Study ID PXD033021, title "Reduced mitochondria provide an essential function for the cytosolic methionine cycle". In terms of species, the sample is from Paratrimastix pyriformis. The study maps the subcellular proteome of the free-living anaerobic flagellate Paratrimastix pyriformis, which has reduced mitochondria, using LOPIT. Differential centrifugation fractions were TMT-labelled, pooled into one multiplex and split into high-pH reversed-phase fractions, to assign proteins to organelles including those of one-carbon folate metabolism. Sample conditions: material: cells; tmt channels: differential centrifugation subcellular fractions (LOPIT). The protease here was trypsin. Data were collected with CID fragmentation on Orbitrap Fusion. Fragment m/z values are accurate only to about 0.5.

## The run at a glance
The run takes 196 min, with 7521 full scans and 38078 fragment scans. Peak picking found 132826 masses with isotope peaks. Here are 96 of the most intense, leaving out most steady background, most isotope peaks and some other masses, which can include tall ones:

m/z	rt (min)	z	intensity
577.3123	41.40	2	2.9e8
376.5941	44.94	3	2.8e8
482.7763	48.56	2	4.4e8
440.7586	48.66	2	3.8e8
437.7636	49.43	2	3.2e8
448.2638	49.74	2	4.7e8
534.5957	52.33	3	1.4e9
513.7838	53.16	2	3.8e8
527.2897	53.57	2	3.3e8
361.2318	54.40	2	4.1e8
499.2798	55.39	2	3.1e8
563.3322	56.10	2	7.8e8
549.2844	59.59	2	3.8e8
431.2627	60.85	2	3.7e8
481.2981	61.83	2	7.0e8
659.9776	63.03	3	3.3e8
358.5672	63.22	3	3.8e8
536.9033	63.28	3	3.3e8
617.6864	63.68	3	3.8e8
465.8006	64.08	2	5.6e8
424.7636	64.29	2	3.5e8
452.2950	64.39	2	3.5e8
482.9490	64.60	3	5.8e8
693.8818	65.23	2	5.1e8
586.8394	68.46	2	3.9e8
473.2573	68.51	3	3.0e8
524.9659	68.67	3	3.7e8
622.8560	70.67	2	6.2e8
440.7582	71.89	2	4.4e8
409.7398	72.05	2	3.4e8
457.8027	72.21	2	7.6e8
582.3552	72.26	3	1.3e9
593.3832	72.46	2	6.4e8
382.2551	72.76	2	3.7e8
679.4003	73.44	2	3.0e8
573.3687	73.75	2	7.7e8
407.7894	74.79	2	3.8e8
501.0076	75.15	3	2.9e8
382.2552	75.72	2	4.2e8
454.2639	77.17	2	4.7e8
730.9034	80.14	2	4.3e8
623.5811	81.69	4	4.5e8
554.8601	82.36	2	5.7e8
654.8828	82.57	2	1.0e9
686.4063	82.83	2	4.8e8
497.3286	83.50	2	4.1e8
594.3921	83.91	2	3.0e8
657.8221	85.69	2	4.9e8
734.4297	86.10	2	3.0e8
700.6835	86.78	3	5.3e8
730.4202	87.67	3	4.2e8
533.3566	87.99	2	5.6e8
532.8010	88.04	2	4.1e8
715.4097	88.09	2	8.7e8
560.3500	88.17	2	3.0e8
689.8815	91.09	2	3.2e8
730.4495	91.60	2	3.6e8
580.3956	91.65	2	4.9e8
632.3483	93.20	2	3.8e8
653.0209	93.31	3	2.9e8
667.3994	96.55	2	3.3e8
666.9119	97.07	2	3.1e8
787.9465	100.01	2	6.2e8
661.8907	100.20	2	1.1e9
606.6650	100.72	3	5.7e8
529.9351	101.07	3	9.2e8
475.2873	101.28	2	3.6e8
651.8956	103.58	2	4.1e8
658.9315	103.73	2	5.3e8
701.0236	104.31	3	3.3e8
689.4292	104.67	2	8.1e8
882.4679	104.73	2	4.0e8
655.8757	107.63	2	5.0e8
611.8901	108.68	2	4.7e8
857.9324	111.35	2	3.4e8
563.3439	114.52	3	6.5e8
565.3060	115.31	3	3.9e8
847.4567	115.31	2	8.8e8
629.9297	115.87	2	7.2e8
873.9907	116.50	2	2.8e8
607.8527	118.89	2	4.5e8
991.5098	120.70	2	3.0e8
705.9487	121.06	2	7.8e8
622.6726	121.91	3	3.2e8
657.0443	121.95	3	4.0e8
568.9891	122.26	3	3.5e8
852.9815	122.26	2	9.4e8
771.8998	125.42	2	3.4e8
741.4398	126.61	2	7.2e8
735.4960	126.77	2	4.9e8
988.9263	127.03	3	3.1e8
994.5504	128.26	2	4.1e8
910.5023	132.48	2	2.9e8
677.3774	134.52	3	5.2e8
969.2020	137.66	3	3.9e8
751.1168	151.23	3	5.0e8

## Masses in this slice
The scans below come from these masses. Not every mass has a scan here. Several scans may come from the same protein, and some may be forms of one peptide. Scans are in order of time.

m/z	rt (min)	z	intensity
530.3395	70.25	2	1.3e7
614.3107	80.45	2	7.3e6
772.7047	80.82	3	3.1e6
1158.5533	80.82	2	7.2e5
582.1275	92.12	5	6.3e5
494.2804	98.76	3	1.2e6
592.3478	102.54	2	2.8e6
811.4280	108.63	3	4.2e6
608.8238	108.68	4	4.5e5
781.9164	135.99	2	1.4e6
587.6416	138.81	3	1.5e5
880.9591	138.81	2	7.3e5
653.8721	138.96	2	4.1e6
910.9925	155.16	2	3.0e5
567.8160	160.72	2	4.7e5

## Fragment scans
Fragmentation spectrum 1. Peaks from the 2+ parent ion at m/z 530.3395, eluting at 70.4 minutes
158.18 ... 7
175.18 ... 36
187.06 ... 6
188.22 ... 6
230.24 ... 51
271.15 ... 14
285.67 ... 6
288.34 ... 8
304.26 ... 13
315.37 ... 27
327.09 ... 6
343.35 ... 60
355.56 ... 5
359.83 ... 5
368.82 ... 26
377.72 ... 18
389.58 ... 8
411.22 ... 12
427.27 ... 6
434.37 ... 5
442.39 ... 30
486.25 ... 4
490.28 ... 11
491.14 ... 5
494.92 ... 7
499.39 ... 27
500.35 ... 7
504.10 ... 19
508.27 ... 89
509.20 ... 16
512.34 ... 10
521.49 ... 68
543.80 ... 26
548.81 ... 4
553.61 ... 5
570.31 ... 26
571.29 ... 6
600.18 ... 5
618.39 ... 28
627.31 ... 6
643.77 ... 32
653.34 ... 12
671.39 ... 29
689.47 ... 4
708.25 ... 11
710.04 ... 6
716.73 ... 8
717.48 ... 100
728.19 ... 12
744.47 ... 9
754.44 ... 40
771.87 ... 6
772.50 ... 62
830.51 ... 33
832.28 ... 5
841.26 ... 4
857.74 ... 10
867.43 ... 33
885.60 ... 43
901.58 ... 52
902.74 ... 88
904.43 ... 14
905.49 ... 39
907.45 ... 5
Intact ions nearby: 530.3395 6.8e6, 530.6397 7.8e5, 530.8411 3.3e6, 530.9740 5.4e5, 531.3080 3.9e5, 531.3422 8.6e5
Ion assignments: y6 (717.48) | precursor-H2O(2+) (521.49) | b5 (772.50) | b1 (343.35) | b6 (885.60) | y1 (175.18) | b2 (442.39) | b4 (671.39) | y5 (618.39) | a1 (315.37) | b3 (570.31) | y2-NH3 (271.15) | y4 (490.28) | a5 (744.47) | y2 (288.34) | y1-NH3 (158.18) | b3 isotope (571.29)
Sequence: (+229.16)-IVQTTLR (99%)
Source protein: Band 7/Mec-2 family protein (PAPYR_6791, A0ABQ8UGX3)

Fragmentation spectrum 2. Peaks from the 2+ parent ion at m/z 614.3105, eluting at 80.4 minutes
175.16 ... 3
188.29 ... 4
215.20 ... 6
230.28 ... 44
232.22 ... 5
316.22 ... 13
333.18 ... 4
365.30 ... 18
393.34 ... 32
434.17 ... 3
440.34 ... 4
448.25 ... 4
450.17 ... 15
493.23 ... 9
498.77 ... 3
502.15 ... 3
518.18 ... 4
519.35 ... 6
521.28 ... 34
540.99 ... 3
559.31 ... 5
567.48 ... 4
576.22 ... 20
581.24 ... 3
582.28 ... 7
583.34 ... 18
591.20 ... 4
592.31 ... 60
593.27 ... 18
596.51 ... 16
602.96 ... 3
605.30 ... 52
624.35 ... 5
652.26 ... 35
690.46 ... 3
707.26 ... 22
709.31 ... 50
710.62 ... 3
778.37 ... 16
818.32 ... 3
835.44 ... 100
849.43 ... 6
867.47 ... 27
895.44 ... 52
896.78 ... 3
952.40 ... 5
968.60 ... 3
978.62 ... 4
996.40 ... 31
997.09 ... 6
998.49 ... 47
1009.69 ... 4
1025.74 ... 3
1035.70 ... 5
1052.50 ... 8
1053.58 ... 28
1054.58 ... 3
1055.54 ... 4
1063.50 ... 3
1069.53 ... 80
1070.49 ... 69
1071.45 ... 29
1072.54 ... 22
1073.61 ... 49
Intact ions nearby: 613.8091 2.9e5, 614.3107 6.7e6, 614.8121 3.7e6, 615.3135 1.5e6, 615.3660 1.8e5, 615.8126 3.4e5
Ion assignments: y8 (835.44) | b6 (895.44) | precursor-H2O(2+) (605.30) | b5 (709.31) | b4 (652.26) | b3 (521.28) | b1 (393.34) | b7 (996.40) | b8 (1053.58) | a6 (867.47) | y6 (707.26) | y5 (576.22) | a1 (365.30) | y7 (778.37) | b2 (450.17) | y3-NH3 (316.22) | a3 (493.23) | y4 (519.35) | y2-NH3 (215.20) | y5-NH3 (559.31) | y2 (232.22) | a4 (624.35) | y3 (333.18) | y4-NH3 (502.15) | b8 isotope (1054.58) | y1 (175.16) | y8-NH3 (818.32)
Sequence: (+229.16)-YGAMGWTGR (99%)
Source protein: protein-tyrosine-phosphatase (PAPYR_3754, A0ABQ8URQ5)

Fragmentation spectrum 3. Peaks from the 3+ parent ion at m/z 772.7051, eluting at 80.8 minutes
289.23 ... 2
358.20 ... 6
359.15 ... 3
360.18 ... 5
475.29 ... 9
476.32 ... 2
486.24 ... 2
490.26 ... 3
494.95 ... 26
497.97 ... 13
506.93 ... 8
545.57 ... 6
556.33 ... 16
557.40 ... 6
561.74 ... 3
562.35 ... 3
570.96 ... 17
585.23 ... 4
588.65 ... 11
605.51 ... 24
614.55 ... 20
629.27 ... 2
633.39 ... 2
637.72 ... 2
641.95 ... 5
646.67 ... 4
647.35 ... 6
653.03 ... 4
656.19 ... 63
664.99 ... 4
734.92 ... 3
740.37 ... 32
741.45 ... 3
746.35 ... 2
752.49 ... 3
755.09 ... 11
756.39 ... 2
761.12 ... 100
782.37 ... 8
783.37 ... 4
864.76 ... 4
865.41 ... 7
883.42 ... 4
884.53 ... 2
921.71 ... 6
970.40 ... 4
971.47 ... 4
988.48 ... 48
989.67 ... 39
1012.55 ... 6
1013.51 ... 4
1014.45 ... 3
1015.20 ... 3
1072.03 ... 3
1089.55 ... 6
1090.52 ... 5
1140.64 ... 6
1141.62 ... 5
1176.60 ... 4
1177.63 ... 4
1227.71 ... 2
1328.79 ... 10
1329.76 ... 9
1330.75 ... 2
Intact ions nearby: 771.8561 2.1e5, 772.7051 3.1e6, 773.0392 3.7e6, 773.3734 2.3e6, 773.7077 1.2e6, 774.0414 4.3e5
Ion assignments: b10-H2O(2+) (656.19) | y9 (988.48) | y9(2+) (494.95) | b9-H2O(2+) (605.51) | b9(2+) (614.55) | b8(2+) (570.96) | b3 (556.33) | y11(2+) (588.65) | b10 (1328.79) | y4 (475.29) | b10 isotope (1329.76) | b8 (1140.64) | b7 (1012.55) | y10 (1089.55) | b3 isotope (557.40) | b1 (358.20) | b8 isotope (1141.62) | y11 (1176.60) | b10(2+) (664.99) | y12(2+) (653.03) | b6 (883.42) | y11 isotope (1177.63) | b7 isotope (1013.51) | y2 (289.23) | b6 isotope (884.53) | y4 isotope (476.32) | b9 (1227.71)
Sequence: (+229.16)-QPTPETEQSTPDGMLDANR (99%)
Source protein: protein-tyrosine-phosphatase (PAPYR_3754, A0ABQ8URQ5)

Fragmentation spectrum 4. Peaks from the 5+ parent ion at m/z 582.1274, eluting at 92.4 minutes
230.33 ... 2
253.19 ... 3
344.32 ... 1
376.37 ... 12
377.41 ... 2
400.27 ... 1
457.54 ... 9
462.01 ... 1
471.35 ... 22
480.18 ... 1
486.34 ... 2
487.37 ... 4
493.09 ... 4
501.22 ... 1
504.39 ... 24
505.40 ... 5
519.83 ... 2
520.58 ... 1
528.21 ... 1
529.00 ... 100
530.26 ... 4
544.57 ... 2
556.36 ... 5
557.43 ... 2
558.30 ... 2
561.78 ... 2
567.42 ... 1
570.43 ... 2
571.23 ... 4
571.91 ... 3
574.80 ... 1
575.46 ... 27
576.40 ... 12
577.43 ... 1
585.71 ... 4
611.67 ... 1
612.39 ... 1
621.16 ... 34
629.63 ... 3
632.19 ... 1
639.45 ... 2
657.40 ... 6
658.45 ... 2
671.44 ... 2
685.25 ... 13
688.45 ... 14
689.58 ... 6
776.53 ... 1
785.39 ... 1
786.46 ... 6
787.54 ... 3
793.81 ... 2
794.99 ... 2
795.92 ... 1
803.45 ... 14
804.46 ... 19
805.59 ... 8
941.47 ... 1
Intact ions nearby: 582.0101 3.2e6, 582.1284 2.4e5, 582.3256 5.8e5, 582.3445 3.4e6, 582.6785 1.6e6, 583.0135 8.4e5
Ion assignments: nothing assigned
Sequence: unassigned

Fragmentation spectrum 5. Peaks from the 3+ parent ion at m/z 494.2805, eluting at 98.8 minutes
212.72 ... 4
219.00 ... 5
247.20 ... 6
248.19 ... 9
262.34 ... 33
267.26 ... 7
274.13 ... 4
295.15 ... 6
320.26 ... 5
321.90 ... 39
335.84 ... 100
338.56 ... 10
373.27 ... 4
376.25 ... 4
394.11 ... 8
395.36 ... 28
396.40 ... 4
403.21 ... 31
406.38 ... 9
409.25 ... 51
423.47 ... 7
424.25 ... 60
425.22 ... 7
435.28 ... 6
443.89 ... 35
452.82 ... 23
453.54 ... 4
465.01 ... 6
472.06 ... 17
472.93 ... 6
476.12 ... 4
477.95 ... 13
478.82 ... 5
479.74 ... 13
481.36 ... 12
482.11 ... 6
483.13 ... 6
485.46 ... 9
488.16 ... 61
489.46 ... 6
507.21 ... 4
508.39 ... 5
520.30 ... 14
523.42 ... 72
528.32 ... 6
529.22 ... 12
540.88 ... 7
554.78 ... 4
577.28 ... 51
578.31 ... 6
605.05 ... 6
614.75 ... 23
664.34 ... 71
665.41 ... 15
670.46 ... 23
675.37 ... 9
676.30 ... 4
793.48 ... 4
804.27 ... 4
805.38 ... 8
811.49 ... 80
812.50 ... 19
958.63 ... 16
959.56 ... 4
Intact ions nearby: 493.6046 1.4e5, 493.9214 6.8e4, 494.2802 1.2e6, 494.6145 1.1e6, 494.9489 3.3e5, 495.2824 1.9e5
Ion assignments: b4(2+) (335.84) | y7 (811.49) | b3 (523.42) | y6 (664.34) | b2 (424.25) | b5(2+) (409.25) | y5 (577.28) | b6-H2O(2+) (443.89) | b3(2+) (262.34) | b4 (670.46) | b6(2+) (452.82) | y7 isotope (812.50) | y8 (958.63) | y6 isotope (665.41) | y4 (520.30) | y8(2+) (479.74) | y9(2+) (529.22) | b7(2+) (481.36) | y7(2+) (406.38) | b2 isotope (425.22) | y5 isotope (578.31) | b2(2+) (212.72) | b8(2+) (554.78) | y3 (373.27) | y2 (274.13) | y8 isotope (959.56)
Sequence: (+229.16)-GHVFFSGFVVR (99%)
Source protein: Phosphatidylcholine transfer protein (PAPYR_4442, A0ABQ8UKD8)

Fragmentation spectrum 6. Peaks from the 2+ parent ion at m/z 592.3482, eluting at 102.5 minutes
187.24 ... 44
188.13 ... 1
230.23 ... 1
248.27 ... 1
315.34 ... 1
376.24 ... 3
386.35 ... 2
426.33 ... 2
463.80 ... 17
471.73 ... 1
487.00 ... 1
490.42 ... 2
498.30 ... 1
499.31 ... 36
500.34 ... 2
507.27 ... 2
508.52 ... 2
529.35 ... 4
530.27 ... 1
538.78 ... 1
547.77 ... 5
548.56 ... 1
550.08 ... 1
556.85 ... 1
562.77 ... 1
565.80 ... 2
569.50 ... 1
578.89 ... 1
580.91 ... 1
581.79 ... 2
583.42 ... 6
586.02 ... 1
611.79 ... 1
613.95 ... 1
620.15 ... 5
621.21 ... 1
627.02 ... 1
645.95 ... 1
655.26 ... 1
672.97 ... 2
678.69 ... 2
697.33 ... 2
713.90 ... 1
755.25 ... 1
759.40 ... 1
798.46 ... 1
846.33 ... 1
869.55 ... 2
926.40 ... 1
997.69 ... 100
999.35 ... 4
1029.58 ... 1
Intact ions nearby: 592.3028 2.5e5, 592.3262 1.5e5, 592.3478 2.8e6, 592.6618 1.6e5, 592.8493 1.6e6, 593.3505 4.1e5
Ion assignments: b9 (997.69) | y2 (187.24) | b8(2+) (463.80) | precursor-H2O(2+) (583.42) | b3 (529.35) | b7 (869.55) | b3 isotope (530.27)
Sequence: (+229.16)-VSLPATAGAPA (99%)
Source protein: protein-tyrosine-phosphatase (PAPYR_3754, A0ABQ8URQ5)

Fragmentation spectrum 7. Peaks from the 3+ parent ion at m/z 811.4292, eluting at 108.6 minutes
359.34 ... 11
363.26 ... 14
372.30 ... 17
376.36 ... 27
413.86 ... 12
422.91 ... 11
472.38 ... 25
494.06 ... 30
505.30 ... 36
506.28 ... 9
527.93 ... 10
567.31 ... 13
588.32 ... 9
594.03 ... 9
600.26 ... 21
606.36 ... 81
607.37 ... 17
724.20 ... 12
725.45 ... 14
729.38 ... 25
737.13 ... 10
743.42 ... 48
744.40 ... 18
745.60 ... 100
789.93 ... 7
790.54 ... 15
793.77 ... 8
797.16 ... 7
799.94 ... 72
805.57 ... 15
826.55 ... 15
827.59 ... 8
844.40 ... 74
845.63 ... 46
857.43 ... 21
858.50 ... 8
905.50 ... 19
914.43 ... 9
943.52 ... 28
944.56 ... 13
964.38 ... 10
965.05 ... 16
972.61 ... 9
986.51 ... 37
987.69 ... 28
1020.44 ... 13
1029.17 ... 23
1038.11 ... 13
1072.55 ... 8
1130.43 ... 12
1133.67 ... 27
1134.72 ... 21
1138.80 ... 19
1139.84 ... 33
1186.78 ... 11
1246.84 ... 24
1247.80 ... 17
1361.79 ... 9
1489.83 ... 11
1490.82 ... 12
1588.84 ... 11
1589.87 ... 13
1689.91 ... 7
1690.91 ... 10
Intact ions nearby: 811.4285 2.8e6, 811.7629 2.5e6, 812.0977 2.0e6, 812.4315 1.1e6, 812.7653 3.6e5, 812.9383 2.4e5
Ion assignments: b10(2+) (745.60) | y3 (606.36) | y5 (844.40) | y4 (743.42) | b6 (986.51) | y2 (505.30) | y6 (943.52) | b6 isotope (987.69) | b7 (1133.67) | y1 (376.36) | b2 or y6(2+) (472.38) | b4 (729.38) | b15(2+) (1029.17) | b3 (600.26) | b7 isotope (1134.72) | b5 (857.43) | y4 isotope (744.40) | y3 isotope (607.37) | y4(2+) (372.30) | precursor-H2O(3+) (805.57) | y5-H2O (826.55) | y4-H2O (725.45) | b11 isotope (1589.87) | b7(2+) (567.31) | y6 isotope (944.56) | b10 isotope (1490.82) | y10(2+) (724.20) | y5(2+) (422.91) | b10 (1489.83) | b11 (1588.84) | b14(2+) (964.38) | b12 isotope (1690.91) | y3-H2O (588.32) | y2 isotope (506.28) | b13(2+) (914.43) | y8(2+) (594.03) | y7 (1072.55) | b5 isotope (858.50) | y5-H2O isotope (827.59) | b12 (1689.91)
Sequence: (+229.16)-EIQEQEFLNEVTHTEK(+229.16) (99%)
Source protein: ATP binding protein (PAPYR_7876, A0ABQ8UEF1)

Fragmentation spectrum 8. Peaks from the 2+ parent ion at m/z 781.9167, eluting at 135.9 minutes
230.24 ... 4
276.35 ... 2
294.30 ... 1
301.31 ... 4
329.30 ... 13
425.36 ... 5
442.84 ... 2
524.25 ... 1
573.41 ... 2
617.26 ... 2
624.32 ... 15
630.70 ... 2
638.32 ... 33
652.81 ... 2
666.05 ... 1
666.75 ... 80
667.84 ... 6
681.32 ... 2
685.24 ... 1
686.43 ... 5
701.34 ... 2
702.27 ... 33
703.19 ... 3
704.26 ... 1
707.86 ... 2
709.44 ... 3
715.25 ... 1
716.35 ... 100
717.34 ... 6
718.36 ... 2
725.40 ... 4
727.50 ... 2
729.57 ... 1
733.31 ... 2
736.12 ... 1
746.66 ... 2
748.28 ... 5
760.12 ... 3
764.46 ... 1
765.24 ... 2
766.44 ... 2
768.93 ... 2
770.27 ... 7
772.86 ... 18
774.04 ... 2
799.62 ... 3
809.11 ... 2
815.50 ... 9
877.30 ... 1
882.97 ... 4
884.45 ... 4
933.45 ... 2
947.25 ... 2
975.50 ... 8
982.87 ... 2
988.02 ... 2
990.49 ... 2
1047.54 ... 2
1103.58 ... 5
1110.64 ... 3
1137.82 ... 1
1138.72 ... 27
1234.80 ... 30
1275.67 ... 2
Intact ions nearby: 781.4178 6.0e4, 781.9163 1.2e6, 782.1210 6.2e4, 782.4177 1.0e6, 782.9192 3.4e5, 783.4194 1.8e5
Ion assignments: b10(2+) (716.35) | b9(2+) (666.75) | b8(2+) (638.32) | y10 (1234.80) | b7 (1138.72) | precursor-H2O(2+) (772.86) | b1 (329.30) | b5 (815.50) | b6 (975.50) | y4 (425.36) | y6 (748.28) | b4 (686.43) | a1 (301.31) | a7 (1110.64) | b3 (573.41) | b8 (1275.67)
Sequence: (+229.16)-VPFLEC(+57.02)YHGVL (99%)
Source protein: protein-tyrosine-phosphatase (PAPYR_3754, A0ABQ8URQ5)

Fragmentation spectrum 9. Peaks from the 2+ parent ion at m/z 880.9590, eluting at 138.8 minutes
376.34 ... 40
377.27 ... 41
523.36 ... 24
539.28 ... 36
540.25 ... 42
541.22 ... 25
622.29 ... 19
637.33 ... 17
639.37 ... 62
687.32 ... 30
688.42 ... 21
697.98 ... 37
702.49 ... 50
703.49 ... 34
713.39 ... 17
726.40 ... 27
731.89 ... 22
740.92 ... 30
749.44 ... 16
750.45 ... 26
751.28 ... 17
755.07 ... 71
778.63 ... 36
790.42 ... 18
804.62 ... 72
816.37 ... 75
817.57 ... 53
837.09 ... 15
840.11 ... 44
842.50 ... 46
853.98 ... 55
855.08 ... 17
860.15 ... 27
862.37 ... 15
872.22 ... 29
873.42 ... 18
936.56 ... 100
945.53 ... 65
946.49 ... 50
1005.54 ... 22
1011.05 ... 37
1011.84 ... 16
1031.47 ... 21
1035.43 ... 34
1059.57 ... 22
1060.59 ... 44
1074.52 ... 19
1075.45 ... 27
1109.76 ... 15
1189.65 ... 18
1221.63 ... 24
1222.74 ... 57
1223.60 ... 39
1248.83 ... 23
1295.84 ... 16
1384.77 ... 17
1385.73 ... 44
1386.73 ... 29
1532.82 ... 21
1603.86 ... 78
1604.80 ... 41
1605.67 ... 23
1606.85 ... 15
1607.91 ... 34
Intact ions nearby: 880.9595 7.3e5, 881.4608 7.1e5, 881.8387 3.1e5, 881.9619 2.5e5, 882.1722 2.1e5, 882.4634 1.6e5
Ion assignments: b4 (816.37) | y5 (945.53) | b7 (1222.74) | y3 (702.49) | y5 isotope (946.49) | b8 (1385.73) | b2 (540.25) | b1 (377.27) | y1 (376.34) | b7 isotope (1223.60) | y2 (539.28) | b3 (687.32) | b8 isotope (1386.73) | precursor-H2O(2+) (872.22) | y7 (1221.63) | b6 (1059.57) | y6 (1074.52) | y8 (1384.77)
Sequence: (+229.16)-FYFEGWYYK(+229.16) (99%)
Source protein: protein-tyrosine-phosphatase (PAPYR_3754, A0ABQ8URQ5)

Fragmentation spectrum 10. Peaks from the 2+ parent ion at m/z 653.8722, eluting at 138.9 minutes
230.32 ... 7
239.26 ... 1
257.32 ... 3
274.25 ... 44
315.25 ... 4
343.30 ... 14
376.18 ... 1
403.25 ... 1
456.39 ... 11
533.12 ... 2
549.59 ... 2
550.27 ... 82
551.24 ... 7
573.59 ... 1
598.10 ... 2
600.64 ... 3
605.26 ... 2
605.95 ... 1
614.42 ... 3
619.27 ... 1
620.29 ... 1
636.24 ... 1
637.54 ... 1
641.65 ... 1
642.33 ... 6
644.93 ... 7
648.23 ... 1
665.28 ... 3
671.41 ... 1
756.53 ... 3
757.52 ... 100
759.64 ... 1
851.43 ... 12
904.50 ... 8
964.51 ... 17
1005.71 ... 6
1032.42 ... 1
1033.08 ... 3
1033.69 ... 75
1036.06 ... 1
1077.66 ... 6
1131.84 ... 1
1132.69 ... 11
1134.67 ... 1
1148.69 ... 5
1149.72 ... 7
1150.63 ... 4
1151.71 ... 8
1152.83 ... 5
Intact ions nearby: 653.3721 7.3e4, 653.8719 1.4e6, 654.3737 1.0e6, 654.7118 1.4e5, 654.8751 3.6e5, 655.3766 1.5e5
Ion assignments: b4 (757.52) | y4 (550.27) | b6 (1033.69) | y2 (274.25) | y7 (964.51) | b1 (343.30) | y6 (851.43) | b2 (456.39) | b7 (1132.69) | b5 (904.50) | y4 isotope (551.24) | precursor-H2O(2+) (644.93) | b3 (642.33) | a1 (315.25) | y5 (665.28) | y2-NH3 (257.32) | a3 (614.42) | y3 (403.25)
Sequence: (+229.16)-LLWDFEVR (99%)
Source protein: Phosphatidylcholine transfer protein (PAPYR_4442, A0ABQ8UKD8)

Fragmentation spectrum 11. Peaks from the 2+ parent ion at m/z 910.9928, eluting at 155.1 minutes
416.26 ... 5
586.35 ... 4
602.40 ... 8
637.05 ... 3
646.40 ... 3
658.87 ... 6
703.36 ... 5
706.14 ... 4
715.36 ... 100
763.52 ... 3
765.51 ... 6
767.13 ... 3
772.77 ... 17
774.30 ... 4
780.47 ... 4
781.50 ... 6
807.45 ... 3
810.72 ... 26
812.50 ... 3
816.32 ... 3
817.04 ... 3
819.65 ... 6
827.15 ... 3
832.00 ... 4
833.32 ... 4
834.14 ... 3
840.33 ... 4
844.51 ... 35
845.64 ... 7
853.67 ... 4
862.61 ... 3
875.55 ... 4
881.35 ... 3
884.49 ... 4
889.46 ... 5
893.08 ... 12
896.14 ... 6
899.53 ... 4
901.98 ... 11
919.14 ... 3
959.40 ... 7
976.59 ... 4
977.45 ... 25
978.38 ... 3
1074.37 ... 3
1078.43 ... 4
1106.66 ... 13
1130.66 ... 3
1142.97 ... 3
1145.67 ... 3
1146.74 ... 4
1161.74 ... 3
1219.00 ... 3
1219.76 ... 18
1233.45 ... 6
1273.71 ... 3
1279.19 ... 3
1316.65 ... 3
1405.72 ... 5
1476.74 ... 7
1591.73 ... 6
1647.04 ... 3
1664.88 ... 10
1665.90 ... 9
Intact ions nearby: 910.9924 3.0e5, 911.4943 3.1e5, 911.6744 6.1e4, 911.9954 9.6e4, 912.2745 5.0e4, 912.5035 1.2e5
Ion assignments: y6 (715.36) | y7 (844.51) | b6 (977.45) | b8 (1219.76) | y11(2+) (772.77) | b7 (1106.66) | precursor-H2O(2+) (901.98) | y5 (602.40) | b10 (1476.74) | y9(2+) (658.87) | b9 (1405.72) | y4 (416.26) | b12 (1647.04) | b6 isotope (978.38) | y9 (1316.65) | b5 (862.61)
Sequence: (+42.01)-SFDLK(+229.16)DEIWALGR (99%)
Source protein: RWD domain-containing protein (PAPYR_9082, A0ABQ8UAU0)

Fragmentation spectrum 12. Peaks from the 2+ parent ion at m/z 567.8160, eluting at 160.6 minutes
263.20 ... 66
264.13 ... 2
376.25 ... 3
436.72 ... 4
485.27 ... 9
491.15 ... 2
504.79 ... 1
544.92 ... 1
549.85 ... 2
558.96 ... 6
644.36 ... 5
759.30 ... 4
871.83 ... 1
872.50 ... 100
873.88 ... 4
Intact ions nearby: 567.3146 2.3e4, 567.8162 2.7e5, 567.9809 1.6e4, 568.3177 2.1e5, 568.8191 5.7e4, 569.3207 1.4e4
Ion assignments: b6 (872.50) | y2 (263.20) | b7(2+) (485.27) | precursor-H2O(2+) (558.96) | b4 (644.36) | b5 (759.30) | y3 (376.25) | y4 (491.15)
Sequence: (+229.16)-DSLVDLPF (99%)
Source protein: Band 7/Mec-2 family protein (PAPYR_6791, A0ABQ8UGX3)

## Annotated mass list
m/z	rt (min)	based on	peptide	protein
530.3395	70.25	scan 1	(+229.16)-IVQTTLR	Band 7/Mec-2 family protein (A0ABQ8UGX3)
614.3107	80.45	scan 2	(+229.16)-YGAMGWTGR	protein-tyrosine-phosphatase (A0ABQ8URQ5)
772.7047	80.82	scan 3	(+229.16)-QPTPETEQSTPDGMLDANR	protein-tyrosine-phosphatase (A0ABQ8URQ5)
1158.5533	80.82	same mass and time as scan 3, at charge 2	(+229.16)-QPTPETEQSTPDGMLDANR	protein-tyrosine-phosphatase (A0ABQ8URQ5)
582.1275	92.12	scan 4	no label	-
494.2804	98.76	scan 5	(+229.16)-GHVFFSGFVVR	Phosphatidylcholine transfer protein (A0ABQ8UKD8)
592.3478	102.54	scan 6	(+229.16)-VSLPATAGAPA	protein-tyrosine-phosphatase (A0ABQ8URQ5)
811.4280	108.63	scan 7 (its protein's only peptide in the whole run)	(+229.16)-EIQEQEFLNEVTHTEK(+229.16)	ATP binding protein (A0ABQ8UEF1) (rests on one peptide)
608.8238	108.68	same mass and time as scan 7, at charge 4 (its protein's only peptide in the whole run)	(+229.16)-EIQEQEFLNEVTHTEK(+229.16)	ATP binding protein (A0ABQ8UEF1) (rests on one peptide)
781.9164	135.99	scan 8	(+229.16)-VPFLEC(+57.02)YHGVL	protein-tyrosine-phosphatase (A0ABQ8URQ5)
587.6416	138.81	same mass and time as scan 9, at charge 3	(+229.16)-FYFEGWYYK(+229.16)	protein-tyrosine-phosphatase (A0ABQ8URQ5)
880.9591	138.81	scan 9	(+229.16)-FYFEGWYYK(+229.16)	protein-tyrosine-phosphatase (A0ABQ8URQ5)
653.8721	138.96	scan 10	(+229.16)-LLWDFEVR	Phosphatidylcholine transfer protein (A0ABQ8UKD8)
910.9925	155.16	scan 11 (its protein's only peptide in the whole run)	(+42.01)-SFDLK(+229.16)DEIWALGR	RWD domain-containing protein (A0ABQ8UAU0) (rests on one peptide)
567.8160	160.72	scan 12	(+229.16)-DSLVDLPF	Band 7/Mec-2 family protein (A0ABQ8UGX3)

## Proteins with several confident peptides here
- Scans 1 and 12: 2 peptides of Band 7/Mec-2 family protein (PAPYR_6791, A0ABQ8UGX3). These scans cover residues 217-224 and 265-271 of its 467 residues.
- Scans 2, 3, 6, 8 and 9: 5 peptides of protein-tyrosine-phosphatase (PAPYR_3754, A0ABQ8URQ5). These scans cover residues 64-72, 170-189, 201-211 and 471-489 of its 1045 residues.
- Scans 5 and 10: 2 peptides of Phosphatidylcholine transfer protein (PAPYR_4442, A0ABQ8UKD8). These scans cover residues 216-223 and 297-307 of its 369 residues.